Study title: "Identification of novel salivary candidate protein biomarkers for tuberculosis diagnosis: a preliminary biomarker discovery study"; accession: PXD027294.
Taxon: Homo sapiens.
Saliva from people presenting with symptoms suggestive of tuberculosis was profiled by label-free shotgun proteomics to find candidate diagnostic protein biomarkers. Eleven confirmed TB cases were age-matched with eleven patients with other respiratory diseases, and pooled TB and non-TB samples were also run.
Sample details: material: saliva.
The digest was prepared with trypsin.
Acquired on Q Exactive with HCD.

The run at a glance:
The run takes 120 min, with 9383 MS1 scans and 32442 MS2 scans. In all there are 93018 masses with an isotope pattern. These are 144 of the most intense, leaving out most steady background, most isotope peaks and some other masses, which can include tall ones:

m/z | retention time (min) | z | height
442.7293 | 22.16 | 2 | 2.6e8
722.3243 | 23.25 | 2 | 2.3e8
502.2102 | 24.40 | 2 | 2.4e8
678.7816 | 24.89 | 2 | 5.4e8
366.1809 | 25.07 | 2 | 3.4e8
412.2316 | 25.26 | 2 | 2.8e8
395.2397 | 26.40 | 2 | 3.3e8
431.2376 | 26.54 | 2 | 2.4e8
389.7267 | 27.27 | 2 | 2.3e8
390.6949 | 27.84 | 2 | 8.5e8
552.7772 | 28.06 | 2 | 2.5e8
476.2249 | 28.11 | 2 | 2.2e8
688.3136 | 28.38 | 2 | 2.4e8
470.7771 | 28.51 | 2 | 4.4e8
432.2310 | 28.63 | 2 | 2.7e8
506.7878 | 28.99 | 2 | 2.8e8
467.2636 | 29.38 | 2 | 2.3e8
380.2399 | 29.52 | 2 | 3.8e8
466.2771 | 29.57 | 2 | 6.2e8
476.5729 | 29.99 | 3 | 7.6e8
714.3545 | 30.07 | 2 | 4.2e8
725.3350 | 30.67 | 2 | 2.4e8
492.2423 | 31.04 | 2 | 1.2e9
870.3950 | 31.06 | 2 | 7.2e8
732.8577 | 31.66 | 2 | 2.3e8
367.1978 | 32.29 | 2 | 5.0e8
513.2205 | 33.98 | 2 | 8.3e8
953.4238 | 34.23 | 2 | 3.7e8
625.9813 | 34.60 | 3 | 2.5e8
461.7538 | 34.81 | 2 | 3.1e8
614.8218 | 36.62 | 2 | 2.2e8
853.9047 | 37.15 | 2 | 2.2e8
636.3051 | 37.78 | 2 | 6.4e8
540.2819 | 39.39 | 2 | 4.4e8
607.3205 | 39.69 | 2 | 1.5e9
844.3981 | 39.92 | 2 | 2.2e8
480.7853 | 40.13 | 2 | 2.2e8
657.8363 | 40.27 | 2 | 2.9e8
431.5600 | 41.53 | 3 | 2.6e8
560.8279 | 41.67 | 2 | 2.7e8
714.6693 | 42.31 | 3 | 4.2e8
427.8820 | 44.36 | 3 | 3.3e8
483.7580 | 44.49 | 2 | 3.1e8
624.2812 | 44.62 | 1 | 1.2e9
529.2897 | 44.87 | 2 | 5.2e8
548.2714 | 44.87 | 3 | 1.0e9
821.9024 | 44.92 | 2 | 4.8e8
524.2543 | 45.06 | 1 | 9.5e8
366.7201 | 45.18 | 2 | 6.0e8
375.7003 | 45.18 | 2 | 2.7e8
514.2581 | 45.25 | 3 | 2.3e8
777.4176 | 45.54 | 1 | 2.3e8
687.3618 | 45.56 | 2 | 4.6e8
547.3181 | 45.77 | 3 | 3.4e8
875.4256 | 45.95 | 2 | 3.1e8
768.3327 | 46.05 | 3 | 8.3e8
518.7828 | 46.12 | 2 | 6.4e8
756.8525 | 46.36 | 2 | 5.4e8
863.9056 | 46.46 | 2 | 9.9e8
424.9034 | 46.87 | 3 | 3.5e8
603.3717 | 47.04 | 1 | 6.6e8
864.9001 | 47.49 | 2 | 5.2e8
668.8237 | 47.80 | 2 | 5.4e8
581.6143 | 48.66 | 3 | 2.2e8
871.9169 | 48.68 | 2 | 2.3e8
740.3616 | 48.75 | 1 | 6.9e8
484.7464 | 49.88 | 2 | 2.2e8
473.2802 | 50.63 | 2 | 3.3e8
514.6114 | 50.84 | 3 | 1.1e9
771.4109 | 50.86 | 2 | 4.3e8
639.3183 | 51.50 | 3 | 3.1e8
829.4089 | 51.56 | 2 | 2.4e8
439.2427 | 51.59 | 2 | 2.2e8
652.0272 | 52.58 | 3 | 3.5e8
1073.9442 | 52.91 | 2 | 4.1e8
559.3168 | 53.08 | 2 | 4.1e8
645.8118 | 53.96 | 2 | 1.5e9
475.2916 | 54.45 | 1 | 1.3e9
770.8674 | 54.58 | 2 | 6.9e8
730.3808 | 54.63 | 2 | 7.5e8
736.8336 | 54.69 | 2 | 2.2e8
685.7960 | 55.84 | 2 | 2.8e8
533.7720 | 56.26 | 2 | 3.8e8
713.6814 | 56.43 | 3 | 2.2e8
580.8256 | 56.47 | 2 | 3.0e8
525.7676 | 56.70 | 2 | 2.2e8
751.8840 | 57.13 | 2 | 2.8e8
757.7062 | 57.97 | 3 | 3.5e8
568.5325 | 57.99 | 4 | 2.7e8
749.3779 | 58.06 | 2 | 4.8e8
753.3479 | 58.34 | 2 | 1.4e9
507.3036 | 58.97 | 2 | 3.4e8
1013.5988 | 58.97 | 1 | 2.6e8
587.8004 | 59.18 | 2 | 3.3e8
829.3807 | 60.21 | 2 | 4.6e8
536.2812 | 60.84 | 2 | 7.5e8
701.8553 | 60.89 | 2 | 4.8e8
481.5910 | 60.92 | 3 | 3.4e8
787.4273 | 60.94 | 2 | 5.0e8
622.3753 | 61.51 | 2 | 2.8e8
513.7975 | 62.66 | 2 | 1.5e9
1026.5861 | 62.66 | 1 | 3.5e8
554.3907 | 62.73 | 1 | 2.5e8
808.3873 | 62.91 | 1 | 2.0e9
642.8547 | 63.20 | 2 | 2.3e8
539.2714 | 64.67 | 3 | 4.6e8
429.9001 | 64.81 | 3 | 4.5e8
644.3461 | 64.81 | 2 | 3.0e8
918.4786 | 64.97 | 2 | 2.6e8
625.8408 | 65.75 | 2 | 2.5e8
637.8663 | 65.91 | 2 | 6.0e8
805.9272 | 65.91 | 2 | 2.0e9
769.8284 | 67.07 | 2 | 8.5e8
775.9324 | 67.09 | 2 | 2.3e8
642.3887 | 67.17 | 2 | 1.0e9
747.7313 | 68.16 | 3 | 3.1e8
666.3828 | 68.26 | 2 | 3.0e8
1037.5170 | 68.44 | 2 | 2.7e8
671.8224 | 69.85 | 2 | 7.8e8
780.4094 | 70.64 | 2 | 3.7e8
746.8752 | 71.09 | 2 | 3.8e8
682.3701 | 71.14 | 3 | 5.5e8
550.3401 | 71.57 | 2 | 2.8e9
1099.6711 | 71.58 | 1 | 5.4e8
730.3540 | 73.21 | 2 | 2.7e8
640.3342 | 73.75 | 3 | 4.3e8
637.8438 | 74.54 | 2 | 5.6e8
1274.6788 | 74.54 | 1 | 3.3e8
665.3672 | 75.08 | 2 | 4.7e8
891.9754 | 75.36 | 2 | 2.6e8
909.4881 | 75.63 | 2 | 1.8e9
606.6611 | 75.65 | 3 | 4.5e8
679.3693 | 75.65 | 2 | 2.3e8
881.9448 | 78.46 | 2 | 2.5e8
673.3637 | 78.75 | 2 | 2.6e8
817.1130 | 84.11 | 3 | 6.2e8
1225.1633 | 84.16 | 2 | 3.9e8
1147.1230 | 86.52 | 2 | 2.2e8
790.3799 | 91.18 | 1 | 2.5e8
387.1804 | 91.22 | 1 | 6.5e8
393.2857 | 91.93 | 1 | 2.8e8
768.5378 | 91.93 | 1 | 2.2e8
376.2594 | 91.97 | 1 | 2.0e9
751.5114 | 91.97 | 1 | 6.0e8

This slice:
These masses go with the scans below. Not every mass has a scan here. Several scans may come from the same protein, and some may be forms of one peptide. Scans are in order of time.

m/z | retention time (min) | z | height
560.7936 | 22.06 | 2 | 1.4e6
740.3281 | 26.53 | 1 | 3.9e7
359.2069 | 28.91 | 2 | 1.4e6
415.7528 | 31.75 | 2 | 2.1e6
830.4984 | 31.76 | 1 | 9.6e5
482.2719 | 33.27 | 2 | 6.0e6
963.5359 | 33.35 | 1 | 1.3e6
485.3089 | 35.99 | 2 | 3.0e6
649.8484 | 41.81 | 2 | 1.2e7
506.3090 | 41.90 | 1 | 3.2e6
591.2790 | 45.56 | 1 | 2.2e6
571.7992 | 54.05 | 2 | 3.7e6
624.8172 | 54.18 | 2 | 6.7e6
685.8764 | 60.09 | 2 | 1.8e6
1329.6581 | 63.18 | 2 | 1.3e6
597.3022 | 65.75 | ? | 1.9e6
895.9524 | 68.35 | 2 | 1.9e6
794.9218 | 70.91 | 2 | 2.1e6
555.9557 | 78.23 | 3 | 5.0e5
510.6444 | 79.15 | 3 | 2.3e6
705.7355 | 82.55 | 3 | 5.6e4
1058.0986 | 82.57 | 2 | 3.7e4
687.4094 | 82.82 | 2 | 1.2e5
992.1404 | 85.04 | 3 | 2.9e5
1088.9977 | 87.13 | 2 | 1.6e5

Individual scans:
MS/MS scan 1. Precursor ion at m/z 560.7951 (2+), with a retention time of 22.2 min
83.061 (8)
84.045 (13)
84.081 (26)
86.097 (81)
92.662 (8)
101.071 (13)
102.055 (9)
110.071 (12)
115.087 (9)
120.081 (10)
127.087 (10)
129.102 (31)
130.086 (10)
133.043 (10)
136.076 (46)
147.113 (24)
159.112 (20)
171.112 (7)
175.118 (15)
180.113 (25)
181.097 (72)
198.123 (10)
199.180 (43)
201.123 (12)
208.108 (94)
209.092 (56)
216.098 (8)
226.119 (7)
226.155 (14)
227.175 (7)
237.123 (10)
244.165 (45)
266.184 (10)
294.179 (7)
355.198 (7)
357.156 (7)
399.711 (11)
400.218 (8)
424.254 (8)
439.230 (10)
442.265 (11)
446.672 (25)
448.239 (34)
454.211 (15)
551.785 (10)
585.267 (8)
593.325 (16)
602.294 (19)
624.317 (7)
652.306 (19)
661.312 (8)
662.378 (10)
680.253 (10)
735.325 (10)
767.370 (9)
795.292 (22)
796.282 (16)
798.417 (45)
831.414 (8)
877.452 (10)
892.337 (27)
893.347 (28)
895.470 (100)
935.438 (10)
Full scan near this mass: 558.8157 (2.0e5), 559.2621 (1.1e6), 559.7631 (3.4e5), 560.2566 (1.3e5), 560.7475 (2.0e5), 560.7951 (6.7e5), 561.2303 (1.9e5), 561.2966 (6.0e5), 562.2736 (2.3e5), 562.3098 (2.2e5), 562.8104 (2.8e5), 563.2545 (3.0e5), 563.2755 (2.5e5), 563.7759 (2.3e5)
Call: QPPPVC[+57.0215]PTPK 99%
Fragment assignments:
* 84.045 = immonium Q-NH3
* 84.081 = immonium K-NH3
* 101.071 = a1
* 129.102 = y1-H2O
* 130.086 = y1-NH3
* 133.043 = immonium C(cam)
* 147.113 = y1
* 198.123 = a2
* 208.108 = b2-H2O
* 209.092 = b2-NH3
* 226.119 = b2
* 226.155 = y2-H2O
* 244.165 = y2
* 294.179 = int. PPV
* 357.156 = int. PVC[+57.0215]
* 399.711 = y7^2
* 424.254 = y4-H2O
* 439.230 = y8-H2O^2
* 442.265 = y4
* 448.239 = y8^2
* 454.211 = int. PPVC[+57.0215]
* 551.785 = precursor-H2O^2
* 585.267 = y5-NH3
* 602.294 = y5
* 661.312 = b6-H2O
* 798.417 = y7
* 877.452 = y8-H2O
* 895.470 = y8

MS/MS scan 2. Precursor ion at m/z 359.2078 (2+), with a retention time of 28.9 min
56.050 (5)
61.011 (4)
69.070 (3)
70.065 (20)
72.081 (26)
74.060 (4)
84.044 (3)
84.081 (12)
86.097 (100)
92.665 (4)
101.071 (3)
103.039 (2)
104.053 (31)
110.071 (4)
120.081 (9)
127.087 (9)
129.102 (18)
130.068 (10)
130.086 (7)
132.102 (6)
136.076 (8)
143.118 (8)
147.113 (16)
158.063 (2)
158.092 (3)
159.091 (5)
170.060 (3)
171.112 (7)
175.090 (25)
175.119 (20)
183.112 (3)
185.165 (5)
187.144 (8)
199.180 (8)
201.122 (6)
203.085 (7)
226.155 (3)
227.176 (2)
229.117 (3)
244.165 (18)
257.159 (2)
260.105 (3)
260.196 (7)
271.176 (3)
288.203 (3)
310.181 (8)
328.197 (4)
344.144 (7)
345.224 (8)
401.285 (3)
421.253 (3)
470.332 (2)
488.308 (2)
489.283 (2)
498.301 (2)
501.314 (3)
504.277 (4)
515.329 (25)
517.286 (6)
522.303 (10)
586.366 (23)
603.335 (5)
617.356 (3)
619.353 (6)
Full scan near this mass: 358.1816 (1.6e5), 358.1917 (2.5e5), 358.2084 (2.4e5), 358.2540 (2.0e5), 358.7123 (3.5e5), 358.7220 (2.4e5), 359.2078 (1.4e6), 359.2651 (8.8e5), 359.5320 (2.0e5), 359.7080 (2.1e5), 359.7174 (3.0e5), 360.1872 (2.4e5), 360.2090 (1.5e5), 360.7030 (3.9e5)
Call: MAAGVIR 45%; else MAGALVR 15%
Fragment assignments for the leading candidate:
* 72.081 = immonium V
* 86.097 = immonium L/I
* 104.053 = immonium M
* 158.092 = y1-NH3
* 175.090 = a2
* 175.119 = y1
* 203.085 = b2
* 271.176 = y2-NH3
* 288.203 = y2
* 498.301 = y5-NH3
* 515.329 = y5
* 586.366 = y6

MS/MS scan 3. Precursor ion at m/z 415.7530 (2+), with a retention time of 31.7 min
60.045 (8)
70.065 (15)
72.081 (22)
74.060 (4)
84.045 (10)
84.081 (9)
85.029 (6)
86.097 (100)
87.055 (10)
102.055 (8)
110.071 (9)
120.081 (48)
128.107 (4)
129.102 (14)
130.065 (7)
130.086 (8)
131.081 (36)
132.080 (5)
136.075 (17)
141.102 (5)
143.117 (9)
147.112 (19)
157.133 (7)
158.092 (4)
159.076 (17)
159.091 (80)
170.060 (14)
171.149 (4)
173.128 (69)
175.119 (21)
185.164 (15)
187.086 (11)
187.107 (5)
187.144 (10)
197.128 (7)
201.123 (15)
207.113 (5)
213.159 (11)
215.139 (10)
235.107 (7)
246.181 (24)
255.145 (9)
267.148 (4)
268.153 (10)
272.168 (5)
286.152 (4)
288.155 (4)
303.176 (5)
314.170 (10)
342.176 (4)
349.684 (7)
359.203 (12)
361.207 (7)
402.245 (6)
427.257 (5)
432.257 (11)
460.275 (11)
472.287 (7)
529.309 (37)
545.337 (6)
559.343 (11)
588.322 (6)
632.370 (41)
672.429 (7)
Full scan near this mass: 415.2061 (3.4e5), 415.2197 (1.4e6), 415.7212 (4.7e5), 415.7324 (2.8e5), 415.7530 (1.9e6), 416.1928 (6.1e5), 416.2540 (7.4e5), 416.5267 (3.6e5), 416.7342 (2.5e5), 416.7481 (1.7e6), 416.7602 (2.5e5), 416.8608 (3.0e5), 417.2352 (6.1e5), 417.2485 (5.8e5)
Call: SALVVDVK 90%
Fragment assignments:
* 60.045 = a1
* 72.081 = immonium V
* 84.081 = immonium K-NH3
* 86.097 = immonium L/I
* 129.102 = y1-H2O
* 130.086 = y1-NH3
* 131.081 = a2
* 147.112 = y1
* 159.076 = b2
* 246.181 = y2
* 314.170 = int. VVD
* 361.207 = y3
* 427.257 = int. LVVD
* 460.275 = y4
* 559.343 = y5
* 672.429 = y6

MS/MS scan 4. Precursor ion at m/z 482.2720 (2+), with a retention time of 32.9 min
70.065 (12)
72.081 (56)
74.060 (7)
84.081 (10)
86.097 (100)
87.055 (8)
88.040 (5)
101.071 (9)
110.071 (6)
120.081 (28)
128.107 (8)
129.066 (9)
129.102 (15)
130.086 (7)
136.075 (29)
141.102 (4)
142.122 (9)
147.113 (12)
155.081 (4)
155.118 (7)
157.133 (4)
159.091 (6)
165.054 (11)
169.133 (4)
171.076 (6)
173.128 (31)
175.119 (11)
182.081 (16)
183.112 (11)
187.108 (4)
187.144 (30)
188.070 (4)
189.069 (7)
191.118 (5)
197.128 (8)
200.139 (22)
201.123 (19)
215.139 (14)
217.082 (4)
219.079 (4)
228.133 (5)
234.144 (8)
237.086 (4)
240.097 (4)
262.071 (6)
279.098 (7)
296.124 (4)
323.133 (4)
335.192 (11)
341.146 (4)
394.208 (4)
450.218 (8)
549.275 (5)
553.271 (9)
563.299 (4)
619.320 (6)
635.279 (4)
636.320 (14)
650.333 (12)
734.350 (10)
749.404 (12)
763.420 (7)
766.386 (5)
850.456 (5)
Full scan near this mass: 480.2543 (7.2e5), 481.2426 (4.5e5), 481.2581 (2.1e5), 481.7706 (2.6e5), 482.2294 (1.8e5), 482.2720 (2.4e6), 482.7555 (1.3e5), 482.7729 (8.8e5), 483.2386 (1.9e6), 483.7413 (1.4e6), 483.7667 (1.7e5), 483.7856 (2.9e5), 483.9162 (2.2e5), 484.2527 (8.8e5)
Call: LSLSLESSK 99%
Fragment assignments:
* 84.081 = immonium K-NH3
* 86.097 = immonium L/I
* 129.102 = y1-H2O
* 130.086 = y1-NH3
* 147.113 = y1
* 173.128 = a2
* 183.112 = b2-H2O
* 201.123 = b2
* 234.144 = y2
* 450.218 = y4
* 563.299 = y5
* 650.333 = y6
* 763.420 = y7
* 850.456 = y8

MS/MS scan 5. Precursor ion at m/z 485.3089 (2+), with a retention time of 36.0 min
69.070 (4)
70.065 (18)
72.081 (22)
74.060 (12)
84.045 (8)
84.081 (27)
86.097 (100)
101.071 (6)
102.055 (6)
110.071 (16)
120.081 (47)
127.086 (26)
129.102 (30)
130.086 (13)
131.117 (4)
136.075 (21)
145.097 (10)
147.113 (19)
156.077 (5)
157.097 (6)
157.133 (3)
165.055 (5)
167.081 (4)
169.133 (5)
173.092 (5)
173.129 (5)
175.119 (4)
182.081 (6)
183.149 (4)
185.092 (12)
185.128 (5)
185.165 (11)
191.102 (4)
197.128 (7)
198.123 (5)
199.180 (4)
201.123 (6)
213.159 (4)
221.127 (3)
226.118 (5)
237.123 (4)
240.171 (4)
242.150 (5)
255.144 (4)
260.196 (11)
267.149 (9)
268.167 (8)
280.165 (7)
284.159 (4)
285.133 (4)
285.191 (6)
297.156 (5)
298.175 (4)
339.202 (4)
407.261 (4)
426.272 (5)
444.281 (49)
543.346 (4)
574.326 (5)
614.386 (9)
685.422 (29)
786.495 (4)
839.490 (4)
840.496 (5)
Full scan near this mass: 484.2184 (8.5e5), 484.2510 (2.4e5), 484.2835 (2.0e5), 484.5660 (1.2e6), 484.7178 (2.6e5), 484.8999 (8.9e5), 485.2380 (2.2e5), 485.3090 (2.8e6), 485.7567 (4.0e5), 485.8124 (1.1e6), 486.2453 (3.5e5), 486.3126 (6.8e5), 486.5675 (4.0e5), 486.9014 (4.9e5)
Call: [+43.0058]-IKAAVPSIK 65%; else IK[+43.0058]AAVPSIK 20%
Fragment assignments for the leading candidate:
* 70.065 = immonium P
* 72.081 = immonium V
* 84.081 = immonium K-NH3
* 86.097 = immonium L/I
* 129.102 = a1
* 130.086 = y1-NH3
* 147.113 = y1
* 157.097 = b1
* 167.081 = int. PS-H2O
* 169.133 = int. VP-CO
* 173.129 = int. SI-CO
* 185.092 = int. PS
* 197.128 = int. VP
* 201.123 = int. SI
* 242.150 = int. AAV
* 260.196 = y2
* 268.167 = b2-NH3
* 280.165 = int. PSI-H2O
* 284.159 = int. VPS
* 285.191 = b2
* 298.175 = int. PSI
* 339.202 = b3-NH3
* 407.261 = y8^2
* 426.272 = y4-H2O
* 444.281 = y4
* 543.346 = y5
* 614.386 = y6
* 685.422 = y7

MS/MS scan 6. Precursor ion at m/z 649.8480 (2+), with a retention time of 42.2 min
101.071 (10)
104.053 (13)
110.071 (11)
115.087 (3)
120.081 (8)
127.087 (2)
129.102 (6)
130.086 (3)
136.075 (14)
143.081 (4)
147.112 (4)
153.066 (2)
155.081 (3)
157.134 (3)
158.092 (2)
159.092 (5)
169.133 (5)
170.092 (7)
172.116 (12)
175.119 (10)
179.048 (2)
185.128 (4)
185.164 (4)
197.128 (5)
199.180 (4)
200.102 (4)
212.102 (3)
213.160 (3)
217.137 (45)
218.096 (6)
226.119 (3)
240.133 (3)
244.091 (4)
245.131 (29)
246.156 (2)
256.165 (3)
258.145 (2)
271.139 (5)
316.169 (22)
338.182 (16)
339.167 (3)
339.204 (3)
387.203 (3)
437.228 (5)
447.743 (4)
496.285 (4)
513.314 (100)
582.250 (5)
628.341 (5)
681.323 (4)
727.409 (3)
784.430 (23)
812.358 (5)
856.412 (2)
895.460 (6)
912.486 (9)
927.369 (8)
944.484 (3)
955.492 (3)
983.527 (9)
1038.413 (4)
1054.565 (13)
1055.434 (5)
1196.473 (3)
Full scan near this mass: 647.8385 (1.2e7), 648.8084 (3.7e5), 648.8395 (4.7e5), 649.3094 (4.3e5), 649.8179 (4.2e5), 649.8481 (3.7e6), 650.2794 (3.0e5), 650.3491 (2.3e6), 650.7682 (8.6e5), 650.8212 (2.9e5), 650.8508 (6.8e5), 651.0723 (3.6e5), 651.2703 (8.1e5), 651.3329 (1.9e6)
Call: MLAAQGVDPGLAR 99%
Fragment assignments:
* 101.071 = immonium Q
* 104.053 = immonium M
* 115.087 = int. AA-CO
* 127.087 = int. PG-CO
* 143.081 = int. AA
* 155.081 = int. PG
* 157.134 = int. LA-CO
* 158.092 = y1-NH3
* 175.119 = y1
* 185.128 = int. LA
* 200.102 = int. AQ
* 217.137 = a2
* 245.131 = b2
* 246.156 = y2
* 256.165 = int. LAA
* 271.139 = int. AAQ
* 316.169 = b3
* 339.204 = int. PGLA
* 387.203 = b4
* 447.743 = y9-H2O^2
* 496.285 = y5-NH3
* 513.314 = y5
* 628.341 = y6
* 727.409 = y7
* 784.430 = y8
* 895.460 = y9-NH3
* 912.486 = y9
* 983.527 = y10
* 1054.565 = y11

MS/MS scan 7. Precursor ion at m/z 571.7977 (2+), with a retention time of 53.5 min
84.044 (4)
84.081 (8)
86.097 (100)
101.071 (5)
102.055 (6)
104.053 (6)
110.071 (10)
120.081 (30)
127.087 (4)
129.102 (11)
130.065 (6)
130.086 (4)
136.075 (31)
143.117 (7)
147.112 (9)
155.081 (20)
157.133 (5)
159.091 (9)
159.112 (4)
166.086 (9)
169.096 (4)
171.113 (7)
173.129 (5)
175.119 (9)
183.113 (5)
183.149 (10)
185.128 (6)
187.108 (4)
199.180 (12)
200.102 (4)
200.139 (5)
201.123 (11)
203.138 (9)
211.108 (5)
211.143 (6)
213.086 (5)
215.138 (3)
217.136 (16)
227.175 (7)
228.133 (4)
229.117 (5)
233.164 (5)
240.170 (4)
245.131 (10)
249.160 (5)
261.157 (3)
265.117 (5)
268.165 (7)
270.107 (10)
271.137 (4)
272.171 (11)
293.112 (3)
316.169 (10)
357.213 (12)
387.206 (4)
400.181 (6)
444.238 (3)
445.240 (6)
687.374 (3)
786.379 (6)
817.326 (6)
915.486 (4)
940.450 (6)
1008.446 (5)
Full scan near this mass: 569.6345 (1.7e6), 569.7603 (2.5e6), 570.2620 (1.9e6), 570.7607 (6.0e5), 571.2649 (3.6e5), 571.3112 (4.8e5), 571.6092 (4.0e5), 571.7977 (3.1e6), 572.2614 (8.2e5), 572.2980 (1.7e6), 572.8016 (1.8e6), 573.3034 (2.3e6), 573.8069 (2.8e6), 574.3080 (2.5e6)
Against scan 6, this peptide measures about 156.10 Da lighter. Recurring here: that scan's b2, b3 and b4. Shifted by that mass: that scan's y5 to 357.213 (y4 here).
Call: MLAAQGVDPGLA 55%
Fragment assignments:
* 84.044 = immonium Q-NH3
* 86.097 = immonium L/I
* 101.071 = immonium Q
* 104.053 = immonium M
* 185.128 = y2-H2O
* 203.138 = y2
* 217.136 = a2
* 245.131 = b2
* 268.165 = int. PGL
* 270.107 = int. DPG
* 271.137 = int. AAQ
* 316.169 = b3
* 357.213 = y4
* 387.206 = b4
* 400.181 = int. QGVD
* 786.379 = b8
* 940.450 = b10

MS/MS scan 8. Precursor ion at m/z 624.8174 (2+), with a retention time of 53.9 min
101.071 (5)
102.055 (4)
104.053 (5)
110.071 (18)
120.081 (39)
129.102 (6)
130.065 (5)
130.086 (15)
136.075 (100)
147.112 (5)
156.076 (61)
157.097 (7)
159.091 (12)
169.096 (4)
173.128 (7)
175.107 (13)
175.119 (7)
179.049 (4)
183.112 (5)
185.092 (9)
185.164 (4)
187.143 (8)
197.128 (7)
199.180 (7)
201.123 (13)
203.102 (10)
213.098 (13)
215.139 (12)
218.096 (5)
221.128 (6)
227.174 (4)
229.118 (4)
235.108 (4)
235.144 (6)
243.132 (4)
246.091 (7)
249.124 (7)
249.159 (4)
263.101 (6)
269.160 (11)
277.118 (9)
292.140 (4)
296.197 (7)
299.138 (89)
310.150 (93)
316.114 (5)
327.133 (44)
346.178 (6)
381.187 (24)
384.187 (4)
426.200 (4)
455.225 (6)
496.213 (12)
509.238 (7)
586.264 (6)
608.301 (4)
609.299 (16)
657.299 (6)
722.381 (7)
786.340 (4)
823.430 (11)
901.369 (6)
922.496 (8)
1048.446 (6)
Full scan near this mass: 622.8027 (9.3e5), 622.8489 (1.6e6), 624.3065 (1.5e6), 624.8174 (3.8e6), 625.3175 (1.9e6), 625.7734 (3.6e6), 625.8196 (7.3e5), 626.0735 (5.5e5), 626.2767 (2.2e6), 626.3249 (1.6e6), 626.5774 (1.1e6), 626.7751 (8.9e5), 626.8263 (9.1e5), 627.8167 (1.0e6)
Call: YYVTIIDAPGH 99%
Fragment assignments:
* 110.071 = immonium H
* 136.075 = immonium Y
* 156.076 = y1
* 169.096 = int. AP
* 173.128 = int. VT-CO
* 183.112 = int. VT-H2O
* 187.143 = int. TI-CO
* 197.128 = int. TI-H2O
* 199.180 = int. II-CO
* 201.123 = int. VT
* 213.098 = y2
* 215.139 = int. TI
* 227.174 = int. II
* 229.118 = int. ID
* 292.140 = y3-H2O
* 299.138 = a2
* 310.150 = y3
* 327.133 = b2
* 381.187 = y4
* 426.200 = b3
* 496.213 = y5
* 509.238 = b4-H2O
* 609.299 = y6
* 722.381 = y7
* 823.430 = y8
* 922.496 = y9

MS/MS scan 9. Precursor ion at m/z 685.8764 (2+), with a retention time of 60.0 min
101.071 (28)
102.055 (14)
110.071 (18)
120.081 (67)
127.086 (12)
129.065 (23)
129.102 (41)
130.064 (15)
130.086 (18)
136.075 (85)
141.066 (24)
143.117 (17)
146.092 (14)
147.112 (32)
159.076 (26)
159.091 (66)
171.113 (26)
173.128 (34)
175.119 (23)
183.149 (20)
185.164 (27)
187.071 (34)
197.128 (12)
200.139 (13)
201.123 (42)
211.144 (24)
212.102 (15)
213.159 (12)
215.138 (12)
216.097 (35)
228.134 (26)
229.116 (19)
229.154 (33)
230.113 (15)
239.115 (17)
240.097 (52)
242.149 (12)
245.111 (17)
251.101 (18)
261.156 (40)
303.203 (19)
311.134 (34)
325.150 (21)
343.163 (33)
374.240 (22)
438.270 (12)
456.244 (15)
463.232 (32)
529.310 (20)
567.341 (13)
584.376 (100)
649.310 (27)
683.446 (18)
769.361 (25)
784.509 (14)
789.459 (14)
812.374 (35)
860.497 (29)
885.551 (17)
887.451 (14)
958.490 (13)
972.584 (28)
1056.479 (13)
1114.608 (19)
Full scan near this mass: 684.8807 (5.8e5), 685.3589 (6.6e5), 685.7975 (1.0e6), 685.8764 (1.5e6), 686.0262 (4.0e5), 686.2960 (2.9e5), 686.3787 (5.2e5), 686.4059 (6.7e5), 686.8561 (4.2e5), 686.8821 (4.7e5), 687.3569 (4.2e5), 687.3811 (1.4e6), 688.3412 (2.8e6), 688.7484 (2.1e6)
Call: QQASSWVPLLNK 99%
Fragment assignments:
* 101.071 = a1
* 129.102 = y1-H2O
* 130.086 = y1-NH3
* 147.112 = y1
* 159.091 = immonium W
* 239.115 = b2-H2O
* 240.097 = b2-NH3
* 261.156 = y2
* 311.134 = b3-NH3
* 374.240 = y3
* 438.270 = int. PLLN
* 584.376 = y5
* 683.446 = y6
* 769.361 = b7-H2O
Probably mixed in: ADEGWYWC[+57.0215]GVK/2 at m/z 685.80, with b2 187.071, y3 303.203, y4 463.232, y5 649.310, y6 812.374

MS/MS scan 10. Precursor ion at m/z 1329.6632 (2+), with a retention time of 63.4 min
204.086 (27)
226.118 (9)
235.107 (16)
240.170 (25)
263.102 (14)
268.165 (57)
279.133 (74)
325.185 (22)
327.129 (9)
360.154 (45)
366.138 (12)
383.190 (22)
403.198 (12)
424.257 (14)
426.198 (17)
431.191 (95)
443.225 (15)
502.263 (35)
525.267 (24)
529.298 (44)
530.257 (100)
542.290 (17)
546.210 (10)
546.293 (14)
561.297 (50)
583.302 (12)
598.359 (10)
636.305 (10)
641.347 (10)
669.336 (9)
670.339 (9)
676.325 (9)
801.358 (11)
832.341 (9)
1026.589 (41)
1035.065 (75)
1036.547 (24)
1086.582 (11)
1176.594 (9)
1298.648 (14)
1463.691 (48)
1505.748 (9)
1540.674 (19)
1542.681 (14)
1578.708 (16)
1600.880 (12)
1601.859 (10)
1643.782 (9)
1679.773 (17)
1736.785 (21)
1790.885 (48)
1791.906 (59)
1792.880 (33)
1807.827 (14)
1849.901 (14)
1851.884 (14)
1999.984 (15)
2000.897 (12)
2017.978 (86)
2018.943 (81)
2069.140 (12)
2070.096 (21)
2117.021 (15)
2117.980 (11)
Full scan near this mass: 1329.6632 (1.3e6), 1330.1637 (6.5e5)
Call: VDK[+43.0058]GVVPLAGTDGETTTQGLDGLSER 30%; else [+43.0058]-VDKGVVPLAGTDGETTTQGLDGLSER 5%
Fragment assignments for the leading candidate:
* 426.198 = b4-NH3
* 443.225 = b4
* 525.267 = b5-NH3
* 542.290 = b5
* 561.297 = y5
* 676.325 = y6
* 1176.594 = y11
* 1463.691 = y14
* 1578.708 = y15
* 1679.773 = y16
* 1736.785 = y17
* 1807.827 = y18
* 1851.884 = b19-H2O
* 1999.984 = y20-H2O
* 2017.978 = y20
* 2117.021 = y21

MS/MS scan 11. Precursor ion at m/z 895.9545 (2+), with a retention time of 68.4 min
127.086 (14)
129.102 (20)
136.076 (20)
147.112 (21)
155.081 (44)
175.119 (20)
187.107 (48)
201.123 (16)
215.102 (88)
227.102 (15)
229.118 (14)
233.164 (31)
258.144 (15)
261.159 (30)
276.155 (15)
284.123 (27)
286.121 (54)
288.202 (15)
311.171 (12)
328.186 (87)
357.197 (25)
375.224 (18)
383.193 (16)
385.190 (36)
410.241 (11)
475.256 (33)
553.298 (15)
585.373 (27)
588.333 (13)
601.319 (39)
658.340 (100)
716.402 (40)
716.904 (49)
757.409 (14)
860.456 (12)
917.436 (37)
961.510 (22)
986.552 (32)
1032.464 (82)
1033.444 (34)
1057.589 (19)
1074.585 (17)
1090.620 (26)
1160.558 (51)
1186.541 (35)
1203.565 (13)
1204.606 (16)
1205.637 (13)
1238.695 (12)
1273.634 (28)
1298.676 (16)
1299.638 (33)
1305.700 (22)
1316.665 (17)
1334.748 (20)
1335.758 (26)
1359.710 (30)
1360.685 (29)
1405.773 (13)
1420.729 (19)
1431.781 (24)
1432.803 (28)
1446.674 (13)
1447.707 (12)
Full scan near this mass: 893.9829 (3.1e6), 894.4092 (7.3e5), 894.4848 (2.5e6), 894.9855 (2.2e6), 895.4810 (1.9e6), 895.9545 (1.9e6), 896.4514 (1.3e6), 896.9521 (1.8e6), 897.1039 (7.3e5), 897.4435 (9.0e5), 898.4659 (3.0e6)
Call: DVLFLK[+43.0058]DC[+57.0215]VGPEVEK 90%
Fragment assignments:
* 127.086 = int. GP-CO
* 129.102 = y1-H2O
* 147.112 = y1
* 155.081 = int. GP
* 187.107 = a2
* 201.123 = int. EV-CO
* 215.102 = b2
* 227.102 = int. PE
* 229.118 = int. EV
* 233.164 = int. LF-CO
* 258.144 = y2-H2O
* 261.159 = int. LF
* 276.155 = y2
* 284.123 = int. GPE
* 328.186 = b3
* 375.224 = y3
* 383.193 = int. VGPE
* 475.256 = b4
* 588.333 = b5
* 601.319 = y5
* 658.340 = y6
* 757.409 = y7
* 917.436 = y8
* 1032.464 = y9
* 1186.541 = y10-NH3
* 1203.565 = y10

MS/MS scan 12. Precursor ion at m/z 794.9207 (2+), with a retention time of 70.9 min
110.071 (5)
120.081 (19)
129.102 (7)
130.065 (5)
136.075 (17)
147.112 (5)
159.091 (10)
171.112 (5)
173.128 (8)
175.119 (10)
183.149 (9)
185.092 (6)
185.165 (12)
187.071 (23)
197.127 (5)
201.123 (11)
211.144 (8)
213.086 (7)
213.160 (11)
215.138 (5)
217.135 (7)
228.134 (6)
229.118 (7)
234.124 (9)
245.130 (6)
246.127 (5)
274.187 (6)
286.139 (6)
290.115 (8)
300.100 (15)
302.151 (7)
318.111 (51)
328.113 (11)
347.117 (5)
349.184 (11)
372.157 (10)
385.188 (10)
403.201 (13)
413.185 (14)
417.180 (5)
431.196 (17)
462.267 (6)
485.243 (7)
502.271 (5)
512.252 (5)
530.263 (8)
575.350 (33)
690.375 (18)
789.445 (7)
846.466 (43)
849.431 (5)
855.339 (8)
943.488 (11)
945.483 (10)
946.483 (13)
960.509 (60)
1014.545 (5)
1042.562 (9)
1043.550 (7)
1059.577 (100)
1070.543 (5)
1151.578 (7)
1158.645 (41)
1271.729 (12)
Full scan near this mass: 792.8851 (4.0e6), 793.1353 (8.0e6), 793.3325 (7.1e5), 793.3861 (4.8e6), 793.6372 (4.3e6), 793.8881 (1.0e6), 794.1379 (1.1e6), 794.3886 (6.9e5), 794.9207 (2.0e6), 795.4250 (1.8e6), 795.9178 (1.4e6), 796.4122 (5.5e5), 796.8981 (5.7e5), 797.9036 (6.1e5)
Call: EGMLVVNGVDLLSSR 99%
Fragment assignments:
* 173.128 = int. LS-CO
* 175.119 = y1
* 185.165 = int. LV-CO
* 187.071 = b2
* 201.123 = int. LS
* 213.160 = int. LV
* 217.135 = int. ML-CO
* 229.118 = int. DL
* 245.130 = int. ML
* 290.115 = a3
* 300.100 = b3-H2O
* 302.151 = int. GML
* 318.111 = b3
* 349.184 = y3
* 403.201 = a4
* 413.185 = b4-H2O
* 431.196 = b4
* 462.267 = y4
* 502.271 = a5
* 512.252 = b5-H2O
* 530.263 = b5
* 575.350 = y5
* 690.375 = y6
* 789.445 = y7
* 846.466 = y8
* 943.488 = y9-NH3
* 960.509 = y9
* 1059.577 = y10
* 1158.645 = y11
* 1271.729 = y12

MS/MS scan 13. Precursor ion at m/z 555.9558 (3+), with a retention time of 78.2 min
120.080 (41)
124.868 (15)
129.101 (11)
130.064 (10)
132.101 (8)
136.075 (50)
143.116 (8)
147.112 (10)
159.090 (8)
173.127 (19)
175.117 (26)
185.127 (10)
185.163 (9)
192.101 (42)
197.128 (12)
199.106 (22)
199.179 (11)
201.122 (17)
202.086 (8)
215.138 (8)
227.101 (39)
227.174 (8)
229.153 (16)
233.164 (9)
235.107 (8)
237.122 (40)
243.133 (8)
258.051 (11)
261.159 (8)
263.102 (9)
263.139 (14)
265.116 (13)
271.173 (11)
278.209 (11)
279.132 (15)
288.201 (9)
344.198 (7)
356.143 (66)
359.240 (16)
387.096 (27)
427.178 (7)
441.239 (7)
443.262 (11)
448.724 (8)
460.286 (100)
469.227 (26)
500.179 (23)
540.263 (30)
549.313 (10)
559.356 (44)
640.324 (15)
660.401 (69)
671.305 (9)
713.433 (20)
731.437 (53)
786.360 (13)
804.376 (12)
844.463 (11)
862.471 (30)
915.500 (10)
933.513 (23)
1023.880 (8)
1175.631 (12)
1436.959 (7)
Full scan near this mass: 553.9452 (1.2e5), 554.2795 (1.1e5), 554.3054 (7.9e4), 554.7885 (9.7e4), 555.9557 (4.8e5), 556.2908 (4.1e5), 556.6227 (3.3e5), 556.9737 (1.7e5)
Call: YTPEEIAMATVTALR 99%
Fragment assignments:
* 136.075 = immonium Y
* 173.127 = int. TV-CO
* 175.117 = y1
* 185.127 = int. IA
* 199.106 = int. TP
* 201.122 = int. TV
* 215.138 = int. EI-CO
* 227.101 = int. PE
* 237.122 = a2
* 243.133 = int. EI
* 265.116 = b2
* 271.173 = y2-NH3
* 288.201 = y2
* 356.143 = int. PEE
* 359.240 = y3
* 443.262 = y4-NH3
* 460.286 = y4
* 469.227 = int. PEEI
* 540.263 = int. PEEIA
* 559.356 = y5
* 660.401 = y6
* 671.305 = int. PEEIAM
* 713.433 = y7-H2O
* 731.437 = y7
* 786.360 = b7-H2O
* 804.376 = b7
* 844.463 = y8-H2O
* 862.471 = y8
* 915.500 = y9-H2O
* 933.513 = y9
* 1175.631 = y11

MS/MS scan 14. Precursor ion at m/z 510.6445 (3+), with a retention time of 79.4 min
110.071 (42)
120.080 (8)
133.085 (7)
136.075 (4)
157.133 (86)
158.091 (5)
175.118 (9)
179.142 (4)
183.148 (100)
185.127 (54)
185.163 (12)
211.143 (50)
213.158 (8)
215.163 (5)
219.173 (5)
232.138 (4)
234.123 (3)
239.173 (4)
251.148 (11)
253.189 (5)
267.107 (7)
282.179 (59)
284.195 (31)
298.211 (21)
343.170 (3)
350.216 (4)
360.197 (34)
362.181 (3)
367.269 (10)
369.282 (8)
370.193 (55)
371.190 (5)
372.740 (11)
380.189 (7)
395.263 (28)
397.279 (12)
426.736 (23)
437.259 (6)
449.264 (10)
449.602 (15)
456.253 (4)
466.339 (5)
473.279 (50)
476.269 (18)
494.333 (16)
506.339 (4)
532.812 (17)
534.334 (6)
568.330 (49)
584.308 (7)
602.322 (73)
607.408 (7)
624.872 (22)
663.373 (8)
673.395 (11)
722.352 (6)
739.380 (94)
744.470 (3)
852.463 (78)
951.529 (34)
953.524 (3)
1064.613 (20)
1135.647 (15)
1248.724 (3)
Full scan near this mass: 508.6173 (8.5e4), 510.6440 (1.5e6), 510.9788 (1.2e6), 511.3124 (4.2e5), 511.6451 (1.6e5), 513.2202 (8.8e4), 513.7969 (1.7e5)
Call: ALPLALVLHELGAGR 99%
Fragment assignments:
* 110.071 = immonium H
* 157.133 = a2
* 158.091 = y1-NH3
* 175.118 = y1
* 183.148 = int. LP-CO
* 185.127 = b2
* 185.163 = int. LV-CO
* 211.143 = int. LP
* 213.158 = int. LV
* 232.138 = y2
* 251.148 = int. LH
* 267.107 = int. HE
* 282.179 = b3
* 284.195 = int. ALV
* 298.211 = int. LAL
* 343.170 = y4-NH3
* 350.216 = int. VLH
* 360.197 = y4
* 362.181 = int. LHE-H2O
* 367.269 = a4
* 370.193 = y7^2
* 371.190 = int. ELGA
* 380.189 = int. LHE
* 395.263 = b4
* 397.279 = int. LALV
* 426.736 = y8^2
* 449.264 = y13^3
* 449.602 = y13^3 isotope
* 456.253 = y5-NH3
* 473.279 = y5
* 476.269 = y9^2
* 494.333 = int. PLALV
* 532.812 = y10^2
* 568.330 = y11^2
* 584.308 = y6-H2O
* 602.322 = y6
* 624.872 = y12^2
* 673.395 = y13^2
* 722.352 = y7-NH3
* 739.380 = y7
* 852.463 = y8
* 951.529 = y9
* 1064.613 = y10
* 1135.647 = y11
* 1248.724 = y12

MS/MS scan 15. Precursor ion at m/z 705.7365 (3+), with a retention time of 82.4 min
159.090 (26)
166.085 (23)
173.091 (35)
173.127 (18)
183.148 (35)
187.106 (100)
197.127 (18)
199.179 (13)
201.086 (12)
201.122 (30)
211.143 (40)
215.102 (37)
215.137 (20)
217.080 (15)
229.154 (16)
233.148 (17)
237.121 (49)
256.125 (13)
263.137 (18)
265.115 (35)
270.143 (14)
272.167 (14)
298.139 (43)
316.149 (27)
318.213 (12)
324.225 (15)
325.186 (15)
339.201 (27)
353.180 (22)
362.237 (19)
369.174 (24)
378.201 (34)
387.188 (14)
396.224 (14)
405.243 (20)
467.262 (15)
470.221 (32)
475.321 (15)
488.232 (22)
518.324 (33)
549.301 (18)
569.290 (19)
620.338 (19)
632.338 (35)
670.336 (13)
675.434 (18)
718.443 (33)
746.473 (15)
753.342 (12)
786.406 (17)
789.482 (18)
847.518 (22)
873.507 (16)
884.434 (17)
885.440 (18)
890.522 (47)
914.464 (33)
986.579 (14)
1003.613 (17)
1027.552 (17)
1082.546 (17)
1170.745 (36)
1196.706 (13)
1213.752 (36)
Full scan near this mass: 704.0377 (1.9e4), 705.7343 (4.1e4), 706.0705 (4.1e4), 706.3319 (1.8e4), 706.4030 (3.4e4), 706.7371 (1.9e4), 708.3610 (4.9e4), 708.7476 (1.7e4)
Call: DVTATVDSLPLITASILSK[+43.0058]K 85%
Fragment assignments:
* 187.106 = a2
* 215.102 = b2
* 298.139 = b3-H2O
* 316.149 = b3
* 318.213 = y2
* 324.225 = int. LPL
* 369.174 = b4-H2O
* 387.188 = b4
* 405.243 = y3
* 470.221 = b5-H2O
* 488.232 = b5
* 518.324 = y4
* 569.290 = b6-H2O
* 718.443 = y6
* 789.482 = y7
* 873.507 = y8-NH3
* 884.434 = b9-H2O
* 885.440 = b9-H2O isotope
* 890.522 = y8
* 986.579 = y9-NH3
* 1003.613 = y9
* 1196.706 = y11-NH3
* 1213.752 = y11

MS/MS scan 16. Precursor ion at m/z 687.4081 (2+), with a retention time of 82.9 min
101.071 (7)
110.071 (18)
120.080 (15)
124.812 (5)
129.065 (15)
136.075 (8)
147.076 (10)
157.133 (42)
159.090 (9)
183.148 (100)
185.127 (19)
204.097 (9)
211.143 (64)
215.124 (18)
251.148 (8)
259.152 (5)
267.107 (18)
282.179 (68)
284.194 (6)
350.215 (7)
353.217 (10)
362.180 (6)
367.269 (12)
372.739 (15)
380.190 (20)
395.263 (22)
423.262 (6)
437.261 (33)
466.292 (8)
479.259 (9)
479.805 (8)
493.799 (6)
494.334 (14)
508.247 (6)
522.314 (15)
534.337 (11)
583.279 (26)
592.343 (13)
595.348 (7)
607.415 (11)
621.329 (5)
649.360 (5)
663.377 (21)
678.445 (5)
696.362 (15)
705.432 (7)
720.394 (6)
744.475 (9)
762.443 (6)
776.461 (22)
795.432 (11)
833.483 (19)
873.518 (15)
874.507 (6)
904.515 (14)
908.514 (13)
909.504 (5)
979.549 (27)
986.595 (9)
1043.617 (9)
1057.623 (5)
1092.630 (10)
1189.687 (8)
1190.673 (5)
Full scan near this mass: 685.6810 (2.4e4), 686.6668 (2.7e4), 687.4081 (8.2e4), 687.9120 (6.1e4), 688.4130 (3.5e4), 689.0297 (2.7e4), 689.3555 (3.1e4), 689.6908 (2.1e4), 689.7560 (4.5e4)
Compared with scan 14, this peptide measures about 156.11 Da lighter. Recurring here: scan 14's b2, b3 and b4. Moved by the same mass: that scan's y7 to 583.279 (y6 here), y8 to 696.362 (y7 here), y9 to 795.432 (y8 here), y10 to 908.514 (y9 here), y11 to 979.549 (y10 here).
Call: ALPLALVLHELGAG 99%
Fragment assignments:
* 110.071 = immonium H
* 129.065 = y2-H2O
* 147.076 = y2
* 157.133 = a2
* 185.127 = b2
* 204.097 = y3
* 282.179 = b3
* 284.194 = int. ALV
* 350.215 = int. VLH
* 362.180 = int. LHE-H2O
* 367.269 = a4
* 380.190 = int. LHE
* 395.263 = b4
* 479.259 = int. VLHE
* 494.334 = int. PLALV
* 583.279 = y6
* 595.348 = y12^2
* 607.415 = int. PLALVL
* 678.445 = b7
* 696.362 = y7
* 795.432 = y8
* 908.514 = y9
* 979.549 = y10
* 1092.630 = y11
* 1189.687 = y12

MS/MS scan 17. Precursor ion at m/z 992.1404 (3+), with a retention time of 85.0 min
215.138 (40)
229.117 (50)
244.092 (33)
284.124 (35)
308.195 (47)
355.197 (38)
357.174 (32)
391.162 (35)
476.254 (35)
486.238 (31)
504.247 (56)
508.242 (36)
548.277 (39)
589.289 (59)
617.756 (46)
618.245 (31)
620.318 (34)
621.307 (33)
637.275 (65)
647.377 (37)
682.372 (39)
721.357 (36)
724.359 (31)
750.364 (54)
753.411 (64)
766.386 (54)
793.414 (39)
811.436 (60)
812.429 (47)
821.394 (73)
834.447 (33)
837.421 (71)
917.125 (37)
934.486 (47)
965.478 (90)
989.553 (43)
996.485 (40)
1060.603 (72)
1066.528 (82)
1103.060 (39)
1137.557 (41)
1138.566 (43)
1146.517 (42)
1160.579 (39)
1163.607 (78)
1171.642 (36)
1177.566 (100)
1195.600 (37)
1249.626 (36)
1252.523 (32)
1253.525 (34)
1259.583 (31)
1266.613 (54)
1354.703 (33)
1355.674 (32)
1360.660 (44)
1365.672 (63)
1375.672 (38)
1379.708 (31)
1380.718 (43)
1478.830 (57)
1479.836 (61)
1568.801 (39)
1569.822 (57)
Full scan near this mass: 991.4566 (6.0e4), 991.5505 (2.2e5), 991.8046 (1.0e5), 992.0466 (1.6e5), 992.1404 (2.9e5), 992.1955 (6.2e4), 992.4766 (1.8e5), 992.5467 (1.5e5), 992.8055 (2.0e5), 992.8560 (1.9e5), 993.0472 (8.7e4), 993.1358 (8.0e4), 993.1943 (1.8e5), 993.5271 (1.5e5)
Call: GEEAC[+57.0215]GYFLNPSLM[+15.9949]SPEC[+57.0215]LPTTTKKK 35%; else MYSGSQ[+0.9840]APGGIQEIVAMSPELDTYSITK 10%; else MYSGSQAPGGIQ[+0.9840]EIVAMSPELDTYSITK 10%; else IQDM[+15.9949]KEC[+57.0215]PEYTVRQLTIQYQEER picked at isotope +1 5%
Fragment assignments for the leading candidate:
* 965.478 = y17-H2O^2

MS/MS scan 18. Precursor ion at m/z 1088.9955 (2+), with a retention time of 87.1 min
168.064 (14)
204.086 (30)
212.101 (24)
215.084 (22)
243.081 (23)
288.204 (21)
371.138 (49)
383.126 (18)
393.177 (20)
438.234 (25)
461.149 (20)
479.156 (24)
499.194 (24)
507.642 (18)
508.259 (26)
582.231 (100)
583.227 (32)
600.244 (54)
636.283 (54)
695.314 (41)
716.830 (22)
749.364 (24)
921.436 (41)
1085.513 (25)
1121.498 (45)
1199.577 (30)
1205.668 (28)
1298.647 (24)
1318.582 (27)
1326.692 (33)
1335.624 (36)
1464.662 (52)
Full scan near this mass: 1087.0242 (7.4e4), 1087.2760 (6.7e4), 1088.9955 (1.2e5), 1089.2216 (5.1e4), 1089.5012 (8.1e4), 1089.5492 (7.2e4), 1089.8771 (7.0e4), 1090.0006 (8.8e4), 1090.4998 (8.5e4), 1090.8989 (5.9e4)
Call: C[+39.9949]VQQTIETIEENIGWMDK 75%
Fragment assignments:
* 215.084 = a2
* 243.081 = b2
* 371.138 = b3
* 393.177 = y3
* 499.194 = b4
* 582.231 = b5-H2O
* 583.227 = b5-NH3
* 600.244 = b5
* 636.283 = y5
* 695.314 = b6-H2O
* 749.364 = y6
* 1121.498 = y9
* 1318.582 = y11-NH3
* 1335.624 = y11
* 1464.662 = y12

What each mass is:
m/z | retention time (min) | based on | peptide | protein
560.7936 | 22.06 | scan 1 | QPPPVC[+57.0215]PTPK | SPRR2A (or a close relative)
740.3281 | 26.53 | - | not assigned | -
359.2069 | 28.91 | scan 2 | MAAGVIR (only a guess) | -
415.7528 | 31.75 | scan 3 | SALVVDVK | TYMP
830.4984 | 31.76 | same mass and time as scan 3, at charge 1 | SALVVDVK | TYMP
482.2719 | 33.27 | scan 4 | LSLSLESSK | CUX2
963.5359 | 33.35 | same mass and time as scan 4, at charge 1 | LSLSLESSK | CUX2
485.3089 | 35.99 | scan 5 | [+43.0058]-IKAAVPSIK (site uncertain) | PGK1
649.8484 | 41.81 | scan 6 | MLAAQGVDPGLAR | TYMP
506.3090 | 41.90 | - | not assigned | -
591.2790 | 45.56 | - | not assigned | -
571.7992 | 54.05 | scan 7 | MLAAQGVDPGLA (uncertain) | TYMP, if the peptide is right
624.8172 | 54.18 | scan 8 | YYVTIIDAPGH | EEF1A1 (or a close relative)
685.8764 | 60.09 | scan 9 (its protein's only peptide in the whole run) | QQASSWVPLLNK | SFRP1 (rests on one peptide)
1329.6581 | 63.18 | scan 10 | VDK[+43.0058]GVVPLAGTDGETTTQGLDGLSER (only a guess) | ALDOC, if the peptide is right
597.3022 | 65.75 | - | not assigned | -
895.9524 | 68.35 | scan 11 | DVLFLK[+43.0058]DC[+57.0215]VGPEVEK | PGK1
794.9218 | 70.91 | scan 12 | EGMLVVNGVDLLSSR | TGM1
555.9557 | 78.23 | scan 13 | YTPEEIAMATVTALR | ALDOC
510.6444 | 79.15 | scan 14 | ALPLALVLHELGAGR | TYMP
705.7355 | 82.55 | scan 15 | DVTATVDSLPLITASILSK[+43.0058]K | TYMP
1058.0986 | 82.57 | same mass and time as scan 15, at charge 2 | DVTATVDSLPLITASILSK[+43.0058]K | TYMP
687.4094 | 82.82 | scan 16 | ALPLALVLHELGAG | TYMP
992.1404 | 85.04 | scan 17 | GEEAC[+57.0215]GYFLNPSLM[+15.9949]SPEC[+57.0215]LPTTTKKK (only a guess) | -
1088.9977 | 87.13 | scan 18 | C[+39.9949]VQQTIETIEENIGWMDK (uncertain) | ERAP1, if the peptide is right

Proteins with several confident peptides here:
- Scans 3, 6, 14, 15 and 16: 5 peptides of Thymidine phosphorylase (TYMP, P19971). These scans cover residues 203-222, 228-235, 346-358 and 394-408 of its 482 residues. Scan 7 may belong here too.
- Scans 5 and 11: 2 peptides of Phosphoglycerate kinase 1 (PGK1, P00558). These scans cover residues 40-48 and 92-106 of its 417 residues.